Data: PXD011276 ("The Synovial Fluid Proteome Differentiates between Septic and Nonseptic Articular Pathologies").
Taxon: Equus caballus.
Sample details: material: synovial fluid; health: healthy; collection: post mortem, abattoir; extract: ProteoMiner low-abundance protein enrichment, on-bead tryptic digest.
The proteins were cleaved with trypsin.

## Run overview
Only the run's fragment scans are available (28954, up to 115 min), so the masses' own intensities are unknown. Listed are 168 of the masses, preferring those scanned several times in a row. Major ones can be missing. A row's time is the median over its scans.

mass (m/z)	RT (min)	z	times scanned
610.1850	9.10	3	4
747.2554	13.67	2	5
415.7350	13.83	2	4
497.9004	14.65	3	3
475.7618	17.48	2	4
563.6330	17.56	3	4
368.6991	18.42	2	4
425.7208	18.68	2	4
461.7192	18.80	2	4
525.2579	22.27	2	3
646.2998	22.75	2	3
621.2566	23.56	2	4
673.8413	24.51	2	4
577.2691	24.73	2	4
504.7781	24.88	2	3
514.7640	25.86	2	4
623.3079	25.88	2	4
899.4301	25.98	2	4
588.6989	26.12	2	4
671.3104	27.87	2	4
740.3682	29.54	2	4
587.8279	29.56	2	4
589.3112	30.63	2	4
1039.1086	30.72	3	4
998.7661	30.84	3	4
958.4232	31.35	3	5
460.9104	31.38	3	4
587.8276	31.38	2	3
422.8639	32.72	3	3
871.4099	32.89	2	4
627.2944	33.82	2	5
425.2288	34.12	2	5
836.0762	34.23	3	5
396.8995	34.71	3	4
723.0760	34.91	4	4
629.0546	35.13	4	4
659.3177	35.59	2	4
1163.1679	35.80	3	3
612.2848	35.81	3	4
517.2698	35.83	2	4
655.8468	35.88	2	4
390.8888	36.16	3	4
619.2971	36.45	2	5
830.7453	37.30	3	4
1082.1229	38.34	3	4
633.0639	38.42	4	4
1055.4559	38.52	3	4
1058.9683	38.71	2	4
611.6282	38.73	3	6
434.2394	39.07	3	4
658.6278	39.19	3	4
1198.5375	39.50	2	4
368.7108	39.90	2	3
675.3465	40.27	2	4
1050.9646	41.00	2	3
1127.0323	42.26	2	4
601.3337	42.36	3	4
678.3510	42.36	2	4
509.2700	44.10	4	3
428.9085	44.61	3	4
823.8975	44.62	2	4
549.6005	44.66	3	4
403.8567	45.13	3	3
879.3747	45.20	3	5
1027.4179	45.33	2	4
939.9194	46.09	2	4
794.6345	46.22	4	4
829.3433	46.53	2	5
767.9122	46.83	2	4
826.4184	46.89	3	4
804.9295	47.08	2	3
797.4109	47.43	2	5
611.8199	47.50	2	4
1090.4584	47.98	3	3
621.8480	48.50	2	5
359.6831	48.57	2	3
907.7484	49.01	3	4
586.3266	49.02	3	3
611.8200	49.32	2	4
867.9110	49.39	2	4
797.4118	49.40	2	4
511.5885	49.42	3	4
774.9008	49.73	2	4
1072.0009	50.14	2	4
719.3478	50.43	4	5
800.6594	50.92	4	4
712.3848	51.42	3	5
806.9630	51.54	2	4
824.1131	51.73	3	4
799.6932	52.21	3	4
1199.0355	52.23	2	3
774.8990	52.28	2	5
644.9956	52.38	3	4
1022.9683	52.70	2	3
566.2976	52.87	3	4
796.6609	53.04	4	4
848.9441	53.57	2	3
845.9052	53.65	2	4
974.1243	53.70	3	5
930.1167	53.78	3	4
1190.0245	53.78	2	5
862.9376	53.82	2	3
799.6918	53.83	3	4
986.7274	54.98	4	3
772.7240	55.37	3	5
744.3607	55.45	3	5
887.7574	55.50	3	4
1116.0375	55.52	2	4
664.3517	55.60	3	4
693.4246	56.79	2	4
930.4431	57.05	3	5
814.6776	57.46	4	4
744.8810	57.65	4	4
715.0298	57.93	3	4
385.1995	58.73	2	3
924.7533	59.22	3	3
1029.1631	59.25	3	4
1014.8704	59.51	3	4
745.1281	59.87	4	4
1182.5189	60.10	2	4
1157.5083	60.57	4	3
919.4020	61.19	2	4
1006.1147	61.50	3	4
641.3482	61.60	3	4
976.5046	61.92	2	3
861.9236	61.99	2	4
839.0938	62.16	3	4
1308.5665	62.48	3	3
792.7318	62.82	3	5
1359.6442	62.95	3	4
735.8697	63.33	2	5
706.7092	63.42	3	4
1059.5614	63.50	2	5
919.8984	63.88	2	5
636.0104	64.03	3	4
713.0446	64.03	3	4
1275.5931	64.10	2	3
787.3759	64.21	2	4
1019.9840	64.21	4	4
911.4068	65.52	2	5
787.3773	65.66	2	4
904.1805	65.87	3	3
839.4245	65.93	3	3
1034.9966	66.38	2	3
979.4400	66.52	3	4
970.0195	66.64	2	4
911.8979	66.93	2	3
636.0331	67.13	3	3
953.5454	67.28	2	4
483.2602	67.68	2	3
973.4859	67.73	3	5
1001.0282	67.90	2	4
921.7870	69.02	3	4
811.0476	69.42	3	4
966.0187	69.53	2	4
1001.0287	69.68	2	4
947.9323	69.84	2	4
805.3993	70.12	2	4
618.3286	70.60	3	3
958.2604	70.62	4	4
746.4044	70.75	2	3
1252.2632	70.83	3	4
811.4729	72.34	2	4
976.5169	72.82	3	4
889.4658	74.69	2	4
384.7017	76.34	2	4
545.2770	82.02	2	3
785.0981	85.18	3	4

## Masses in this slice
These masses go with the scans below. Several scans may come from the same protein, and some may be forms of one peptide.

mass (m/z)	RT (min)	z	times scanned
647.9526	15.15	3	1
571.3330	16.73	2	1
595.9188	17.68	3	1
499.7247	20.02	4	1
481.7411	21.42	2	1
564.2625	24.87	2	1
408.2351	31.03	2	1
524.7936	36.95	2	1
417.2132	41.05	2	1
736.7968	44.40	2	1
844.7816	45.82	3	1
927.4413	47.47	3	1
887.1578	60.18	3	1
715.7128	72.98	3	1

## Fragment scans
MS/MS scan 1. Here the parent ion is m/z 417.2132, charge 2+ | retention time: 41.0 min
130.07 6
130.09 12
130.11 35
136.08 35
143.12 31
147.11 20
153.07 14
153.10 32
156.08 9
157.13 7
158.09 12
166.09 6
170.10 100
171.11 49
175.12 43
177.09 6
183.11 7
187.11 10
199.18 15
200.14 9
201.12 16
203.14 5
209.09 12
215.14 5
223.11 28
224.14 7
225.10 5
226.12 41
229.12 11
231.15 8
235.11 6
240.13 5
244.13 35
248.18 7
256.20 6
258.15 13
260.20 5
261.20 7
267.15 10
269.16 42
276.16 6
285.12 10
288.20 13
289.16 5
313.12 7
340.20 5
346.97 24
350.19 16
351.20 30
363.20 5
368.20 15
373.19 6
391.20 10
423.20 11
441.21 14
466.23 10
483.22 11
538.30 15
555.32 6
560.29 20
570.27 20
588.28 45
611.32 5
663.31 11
Fragment ions: -
Peptide matches: no reliable match

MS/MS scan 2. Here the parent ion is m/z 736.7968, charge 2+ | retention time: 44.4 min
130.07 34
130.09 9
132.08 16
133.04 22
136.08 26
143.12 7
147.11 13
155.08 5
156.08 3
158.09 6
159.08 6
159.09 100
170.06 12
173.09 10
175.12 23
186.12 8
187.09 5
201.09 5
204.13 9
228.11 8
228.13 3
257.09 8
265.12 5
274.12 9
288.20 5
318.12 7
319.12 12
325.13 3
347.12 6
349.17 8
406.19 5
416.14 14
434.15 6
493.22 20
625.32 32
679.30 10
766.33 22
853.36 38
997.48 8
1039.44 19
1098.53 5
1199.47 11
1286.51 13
Fragment ions: y1 +R (175.12); y3 +AC[Carbamidomethyl] (406.19); y4 +S (493.22); y5 +W (679.30); y6 +S (766.33); y7 +S (853.36); y8 +W (1039.44); y9 +C[Carbamidomethyl] (1199.47); y10 +S (1286.51); b2 +WS (274.12); b3 +C[Carbamidomethyl] (434.15); y1-NH3 (158.09); y2-NH3 (318.12); b3-H2O (416.14); internal SA (159.08); internal C[Carbamidomethyl]W-CO (319.12); internal C[Carbamidomethyl]W (347.12); imm. C(cam) (133.04); imm. W (159.09)
Peptide matches:
1) WSC[Carbamidomethyl]WSSWSAC[Carbamidomethyl]R - 0.99

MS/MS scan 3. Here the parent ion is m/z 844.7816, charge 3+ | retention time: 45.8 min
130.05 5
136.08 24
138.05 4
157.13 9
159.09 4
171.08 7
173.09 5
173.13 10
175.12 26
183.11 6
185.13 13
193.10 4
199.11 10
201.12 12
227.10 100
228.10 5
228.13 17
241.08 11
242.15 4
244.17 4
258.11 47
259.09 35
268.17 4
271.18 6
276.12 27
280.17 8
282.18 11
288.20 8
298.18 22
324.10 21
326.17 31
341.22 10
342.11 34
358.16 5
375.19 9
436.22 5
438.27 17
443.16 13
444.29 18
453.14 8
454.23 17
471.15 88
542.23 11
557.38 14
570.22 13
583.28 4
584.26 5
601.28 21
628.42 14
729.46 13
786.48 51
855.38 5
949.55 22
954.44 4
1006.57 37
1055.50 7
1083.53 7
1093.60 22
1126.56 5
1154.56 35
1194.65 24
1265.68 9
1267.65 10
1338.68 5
Fragment ions: y1 +R (175.12); y2 +I (288.20); y4 +GV (444.29); y5 +L (557.38); y6 +A (628.42); y7 +T (729.46); y8 +G (786.48); y9 +Y (949.55); y10 +G (1006.57); y11 +S (1093.60); y12 +T (1194.65); y13 +A (1265.68); b2 +VT (201.12); b10 (1083.53); b11 +A (1154.56); b12 +L (1267.65); b13 +A (1338.68); y2-NH3 (271.18); b2-H2O (183.11); b3-H2O (282.18); b8-H2O^2 (454.23); a2 (173.13); a11 (1126.56); internal GAL (242.15); internal ALGV (341.22); imm. Y (136.08)
Peptide matches:
1) VTVLTHC[Carbamidomethyl]NTGALATSGYGTALGVIR - 0.99

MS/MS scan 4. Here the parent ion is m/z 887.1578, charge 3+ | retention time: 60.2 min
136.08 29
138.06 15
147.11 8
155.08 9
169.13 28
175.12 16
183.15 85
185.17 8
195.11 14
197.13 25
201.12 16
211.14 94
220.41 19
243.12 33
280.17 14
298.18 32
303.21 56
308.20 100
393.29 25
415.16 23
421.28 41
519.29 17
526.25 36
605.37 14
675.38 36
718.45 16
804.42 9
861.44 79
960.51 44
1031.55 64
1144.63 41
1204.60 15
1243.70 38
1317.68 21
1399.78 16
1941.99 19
Fragment ions: y1 +K (147.11); y2 +R (303.21); y4 +TD (519.29); y6 +GV (675.38); y7 +E (804.42); y8 +G (861.44); y9 +V (960.51); y10 +A (1031.55); y11 +I (1144.63); y12 +V (1243.70); y20 (1941.99); b2 +LP (211.14); b3 +P (308.20); b4 +L (421.28); b7 +PVT (718.45); b14 (1317.68); a2 (183.15); a4 (393.29); internal PG (155.08); internal PV-CO (169.13); internal PP (195.11); internal PV (197.13); internal VT (201.12); internal PVT-H2O (280.17); internal PVT (298.18); internal PGME (415.16); internal PPLPVT (605.37)
Peptide matches:
1) LPPLPVTPGMEGAGVVIAVGEGVTDRK - 0.99

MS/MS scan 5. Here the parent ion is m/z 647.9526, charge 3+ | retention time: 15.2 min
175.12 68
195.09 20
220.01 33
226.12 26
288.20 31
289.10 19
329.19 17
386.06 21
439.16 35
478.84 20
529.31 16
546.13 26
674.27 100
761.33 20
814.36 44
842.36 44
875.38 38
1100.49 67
Fragment ions: y1 +R (175.12); y3 +PG (329.19); y8 (761.33); y9 +N (875.38); y11 +PQ (1100.49); b5 (674.27); b7 +PA (842.36); a7 (814.36); internal PQ (226.12)
Peptide matches:
1) REC[Carbamidomethyl]NNPAPQNGGASC[Carbamidomethyl]PGR - 0.90

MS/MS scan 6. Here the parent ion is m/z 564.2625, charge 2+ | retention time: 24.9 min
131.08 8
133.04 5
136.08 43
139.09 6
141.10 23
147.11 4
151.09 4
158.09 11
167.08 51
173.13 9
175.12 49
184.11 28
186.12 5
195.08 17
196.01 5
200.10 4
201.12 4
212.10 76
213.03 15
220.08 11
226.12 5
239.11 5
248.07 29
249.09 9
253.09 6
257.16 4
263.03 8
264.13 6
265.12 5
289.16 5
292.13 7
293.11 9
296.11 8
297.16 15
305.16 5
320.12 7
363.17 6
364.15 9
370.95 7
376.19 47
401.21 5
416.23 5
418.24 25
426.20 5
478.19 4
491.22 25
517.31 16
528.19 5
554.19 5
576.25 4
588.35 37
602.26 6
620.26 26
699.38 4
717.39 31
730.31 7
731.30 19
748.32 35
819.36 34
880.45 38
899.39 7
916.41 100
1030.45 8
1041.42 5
Fragment ions: y1 +R (175.12); y4 +GSV (418.24); y5 +V (517.31); y6 +A (588.35); y7 +E (717.39); y8 +Y (880.45); b2 +SC[Carbamidomethyl] (248.07); y1-NH3 (158.09); y2-NH3 (257.16); y4-NH3 (401.21); y7-H2O (699.38); a2 (220.08); internal YEA (364.15); imm. C(cam) (133.04); imm. Y (136.08)
Peptide matches:
1) SC[Carbamidomethyl]YEAVGSVR - 0.99

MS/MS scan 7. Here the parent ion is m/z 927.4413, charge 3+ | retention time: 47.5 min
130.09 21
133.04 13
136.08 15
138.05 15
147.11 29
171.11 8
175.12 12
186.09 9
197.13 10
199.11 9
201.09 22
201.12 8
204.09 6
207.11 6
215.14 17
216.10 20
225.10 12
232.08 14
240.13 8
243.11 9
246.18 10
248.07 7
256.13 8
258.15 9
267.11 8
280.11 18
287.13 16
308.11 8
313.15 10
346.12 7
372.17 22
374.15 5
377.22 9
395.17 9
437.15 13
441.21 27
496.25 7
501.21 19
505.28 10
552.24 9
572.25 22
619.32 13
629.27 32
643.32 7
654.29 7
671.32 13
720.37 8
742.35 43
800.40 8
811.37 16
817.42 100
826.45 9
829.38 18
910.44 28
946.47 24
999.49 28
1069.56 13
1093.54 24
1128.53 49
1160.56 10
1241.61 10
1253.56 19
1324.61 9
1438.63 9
Fragment ions: y1 +K (147.11); y2 +V (246.18); y3 +M (377.22); y4 +Q (505.28); y5 +N (619.32); y6 +T (720.37); y7 +P (817.42); y8 +E (946.47); y9 +F (1093.54); y10 +C[Carbamidomethyl] (1253.56); y11 +A (1324.61); y12 +N (1438.63); b3 +AYH (372.17); b4 +E (501.21); b5 +Q (629.27); b6 +L (742.35); b7 +S (829.38); b9 +VA (999.49); b10 +E (1128.53); b11 +I (1241.61); y1-NH3 (130.09); y7-NH3 (800.40); y11-NH3^2 (654.29); b7-H2O (811.37); b8-H2O (910.44); a2 (207.11); internal VA (171.11); internal NA (186.09); internal IT-H2O (197.13); internal PT (199.11); internal AE (201.09); internal LS (201.12); internal IT (215.14); internal TN (216.10); internal AC[Carbamidomethyl] (232.08); internal SVA-H2O (240.13); internal NQ (243.11); internal SVA (258.15); internal HE (267.11); internal C[Carbamidomethyl]F-CO (280.11); internal TNA (287.13); internal C[Carbamidomethyl]F (308.11); internal PTN (313.15); internal NAC[Carbamidomethyl] (346.12); internal NQM (374.15); internal HEQ (395.17); internal C[Carbamidomethyl]FE (437.15); internal PTNQ (441.21); internal PTNQM (572.25); internal PTNQMV (671.32); imm. C(cam) (133.04); imm. Y (136.08)
Peptide matches:
1) AYHEQLSVAEITNAC[Carbamidomethyl]FEPTNQMVK - 0.99

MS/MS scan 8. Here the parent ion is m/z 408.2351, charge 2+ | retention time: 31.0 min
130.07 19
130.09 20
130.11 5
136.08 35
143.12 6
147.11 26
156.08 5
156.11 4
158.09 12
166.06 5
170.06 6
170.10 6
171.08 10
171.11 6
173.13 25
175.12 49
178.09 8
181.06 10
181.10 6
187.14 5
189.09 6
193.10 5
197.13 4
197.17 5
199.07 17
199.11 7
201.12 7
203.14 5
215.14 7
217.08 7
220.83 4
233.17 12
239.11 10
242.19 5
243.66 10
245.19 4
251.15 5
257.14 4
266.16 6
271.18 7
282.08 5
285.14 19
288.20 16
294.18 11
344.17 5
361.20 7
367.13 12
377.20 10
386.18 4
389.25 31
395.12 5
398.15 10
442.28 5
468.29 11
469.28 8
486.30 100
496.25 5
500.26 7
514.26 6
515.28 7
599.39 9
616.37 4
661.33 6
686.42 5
Fragment ions: y1 +R (175.12); y2 +L (288.20); y3 +T (389.25); y4 +P (486.30); y4^2 (243.66); y5 +L (599.39); y6 +S (686.42); b2 +ES (217.08); y1-NH3 (158.09); y2-NH3 (271.18); y4-H2O (468.29); y4-NH3 (469.28); b2-H2O (199.07); a2 (189.09); internal PT-CO (171.11); internal SL-CO (173.13); internal PT-H2O (181.10); internal TL-CO (187.14); internal TL-H2O (197.13); internal PT (199.11); internal SL (201.12); internal TL (215.14)
Peptide matches:
1) ESLPTLR - 0.99

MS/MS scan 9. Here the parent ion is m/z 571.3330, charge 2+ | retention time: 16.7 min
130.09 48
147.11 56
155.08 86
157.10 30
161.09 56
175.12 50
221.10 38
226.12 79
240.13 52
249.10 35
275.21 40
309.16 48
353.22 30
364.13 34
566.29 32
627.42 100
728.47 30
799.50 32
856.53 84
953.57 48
Fragment ions: y1 +K (147.11); y2 +K (275.21); y6 (627.42); y7 +T (728.47); y8 +A (799.50); y9 +G (856.53); y10 +P (953.57); y1-NH3 (130.09); a2 (161.09); internal PG (155.08); internal PGA (226.12); internal PAA (240.13); internal PAAI (353.22)
Peptide matches:
1) TSPGATPAAIKK - 0.99

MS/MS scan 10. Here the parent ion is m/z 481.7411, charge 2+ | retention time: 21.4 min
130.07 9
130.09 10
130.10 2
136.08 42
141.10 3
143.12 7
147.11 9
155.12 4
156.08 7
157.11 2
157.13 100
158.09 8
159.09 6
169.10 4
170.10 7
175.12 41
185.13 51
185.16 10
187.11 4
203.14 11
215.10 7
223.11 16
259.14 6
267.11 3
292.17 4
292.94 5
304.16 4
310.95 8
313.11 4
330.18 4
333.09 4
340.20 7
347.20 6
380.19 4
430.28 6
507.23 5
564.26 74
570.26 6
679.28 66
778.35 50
Fragment ions: y1 +R (175.12); y3 +AT (347.20); y4 +C[Carbamidomethyl] (507.23); y5 +G (564.26); y6 +D (679.28); y7 +V (778.35); b2 +AL (185.13); y1-H2O (157.11); y1-NH3 (158.09); y2-NH3 (259.14); y3-NH3 (330.18); a2 (157.13); internal VD-CO (187.11); internal VD (215.10); internal DGC[Carbamidomethyl] (333.09)
Peptide matches:
1) ALVDGC[Carbamidomethyl]ATR - 0.99

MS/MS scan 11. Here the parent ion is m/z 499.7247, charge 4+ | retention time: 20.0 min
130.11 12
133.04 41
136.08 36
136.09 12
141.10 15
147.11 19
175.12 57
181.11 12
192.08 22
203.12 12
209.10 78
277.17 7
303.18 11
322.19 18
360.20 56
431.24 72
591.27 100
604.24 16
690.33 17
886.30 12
Fragment ions: y1 +R (175.12); y2 +Q (303.18); y3 +G (360.20); y4 +A (431.24); y5 +C[Carbamidomethyl] (591.27); y6 +V (690.33); b2 +AH (209.10); b3 +I (322.19); b11^2 (604.24); a2 (181.11); imm. C(cam) (133.04)
Peptide matches:
1) AHIC[Carbamidomethyl]SHEEDAGVVC[Carbamidomethyl]AGQR - 0.99

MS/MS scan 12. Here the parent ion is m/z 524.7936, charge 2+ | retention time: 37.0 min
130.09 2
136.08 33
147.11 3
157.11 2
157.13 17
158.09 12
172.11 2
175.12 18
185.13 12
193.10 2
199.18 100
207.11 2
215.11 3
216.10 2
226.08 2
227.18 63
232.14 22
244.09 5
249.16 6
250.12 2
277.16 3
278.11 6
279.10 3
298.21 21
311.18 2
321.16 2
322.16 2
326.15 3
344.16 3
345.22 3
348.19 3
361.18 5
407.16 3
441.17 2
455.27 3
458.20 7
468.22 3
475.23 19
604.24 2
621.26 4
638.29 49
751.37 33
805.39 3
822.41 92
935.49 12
Fragment ions: y1 +R (175.12); y2 +G (232.14); y3 +E (361.18); y4 +N (475.23); y5 +Y (638.29); y6 +L (751.37); y7 +A (822.41); y8 +L (935.49); b2 +LL (227.18); b3 +A (298.21); y1-H2O (157.11); y1-NH3 (158.09); y2-NH3 (215.11); y3-NH3 (344.16); y4-NH3 (458.20); y5-NH3 (621.26); y7-NH3 (805.39); a2 (199.18); internal LA-CO (157.13); internal LA (185.13); internal NE-CO (216.10); internal NE-H2O (226.08); internal NE (244.09); internal LY-CO (249.16); internal YN-CO (250.12); internal LY (277.16); internal YN (278.11); internal ALY (348.19); internal YNE (407.16); imm. Y (136.08)
Peptide matches:
1) LLALYNEGR - 0.99

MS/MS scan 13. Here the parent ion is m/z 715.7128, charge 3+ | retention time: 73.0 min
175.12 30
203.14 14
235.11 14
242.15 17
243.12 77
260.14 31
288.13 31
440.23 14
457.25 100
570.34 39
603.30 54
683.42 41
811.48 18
Fragment ions: y1 +R (175.12); y4 +PAN (457.25); y5 +L (570.34); y6 +L (683.42); y7 +Q (811.48); b2 +TW (288.13); y4-NH3 (440.23); a2 (260.14); internal FS (235.11); internal LQ (242.15)
Peptide matches:
1) TWWNQFSVTALQLLPANR - 0.90

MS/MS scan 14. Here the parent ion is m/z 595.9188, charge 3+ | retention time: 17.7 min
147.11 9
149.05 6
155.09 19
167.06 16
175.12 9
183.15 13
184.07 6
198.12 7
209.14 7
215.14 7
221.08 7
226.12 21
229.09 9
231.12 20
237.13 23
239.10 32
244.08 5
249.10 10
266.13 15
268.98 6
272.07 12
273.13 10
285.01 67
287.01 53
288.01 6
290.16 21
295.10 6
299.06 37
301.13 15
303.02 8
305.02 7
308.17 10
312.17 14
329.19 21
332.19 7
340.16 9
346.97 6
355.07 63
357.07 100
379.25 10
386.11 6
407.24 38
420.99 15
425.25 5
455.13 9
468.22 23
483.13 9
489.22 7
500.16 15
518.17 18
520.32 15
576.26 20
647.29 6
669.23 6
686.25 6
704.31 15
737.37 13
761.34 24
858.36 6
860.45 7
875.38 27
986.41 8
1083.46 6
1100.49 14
Against scan 5, the neutral mass is about 156.10 Da lighter. The peaks in common include scan 5's y1, y3, y8, y9 and y11. Shifted by that mass: scan 5's b5 to 518.17 (b4 here), b7 to 686.25 (b6 here).
Fragment ions: y1 +R (175.12); y3 +PG (329.19); y4 +C[Carbamidomethyl] (489.22); y5 +S (576.26); y6 +A (647.29); y7 +G (704.31); y8 +G (761.34); y9 +N (875.38); y11 +PQ (1100.49); b4 (518.17); b6 +PA (686.25); y3-NH3 (312.17); y9-NH3 (858.36); y10-NH3 (986.41); y11-NH3 (1083.46); b2-H2O (272.07); b3-H2O (386.11); b4-H2O (500.16); b6-NH3 (669.23); internal NGG (229.09); internal PQN (340.16)
Peptide matches:
1) EC[Carbamidomethyl]NNPAPQNGGASC[Carbamidomethyl]PGR - 0.99

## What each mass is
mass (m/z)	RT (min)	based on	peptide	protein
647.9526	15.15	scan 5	REC[Carbamidomethyl]NNPAPQNGGASC[Carbamidomethyl]PGR	C8A
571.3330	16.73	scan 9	TSPGATPAAIKK	CAPG
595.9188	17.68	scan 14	EC[Carbamidomethyl]NNPAPQNGGASC[Carbamidomethyl]PGR	C8A
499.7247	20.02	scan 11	AHIC[Carbamidomethyl]SHEEDAGVVC[Carbamidomethyl]AGQR	SSC5D
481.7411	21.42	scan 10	ALVDGC[Carbamidomethyl]ATR	COL5A1
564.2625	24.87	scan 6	SC[Carbamidomethyl]YEAVGSVR	MRI1
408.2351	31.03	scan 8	ESLPTLR	DNM2
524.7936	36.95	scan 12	LLALYNEGR	VAT1
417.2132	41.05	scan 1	unassigned	-
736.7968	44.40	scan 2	WSC[Carbamidomethyl]WSSWSAC[Carbamidomethyl]R	C8A
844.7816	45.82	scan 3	VTVLTHC[Carbamidomethyl]NTGALATSGYGTALGVIR	MRI1
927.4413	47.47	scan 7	AYHEQLSVAEITNAC[Carbamidomethyl]FEPTNQMVK	a variant or close relative of TUBA1A
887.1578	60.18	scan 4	LPPLPVTPGMEGAGVVIAVGEGVTDRK	VAT1
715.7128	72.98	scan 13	TWWNQFSVTALQLLPANR	VAT1

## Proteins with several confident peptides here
- Scans 2, 5 and 14: 3 peptides of Complement C8 alpha chain (C8A, A0A5F5PQS3). These scans cover residues 547-557 and 565-582 of its 589 residues.
- Scans 3 and 6: 2 peptides of Methylthioribose-1-phosphate isomerase (MRI1, F7DQY2). These scans cover residues 25-34 and 162-186 of its 368 residues.
- Scans 4, 12 and 13: 3 peptides of Synaptic vesicle membrane protein VAT-1 homolog (VAT1, F6XC16). These scans cover residues 110-136, 311-328 and 352-360 of its 422 residues.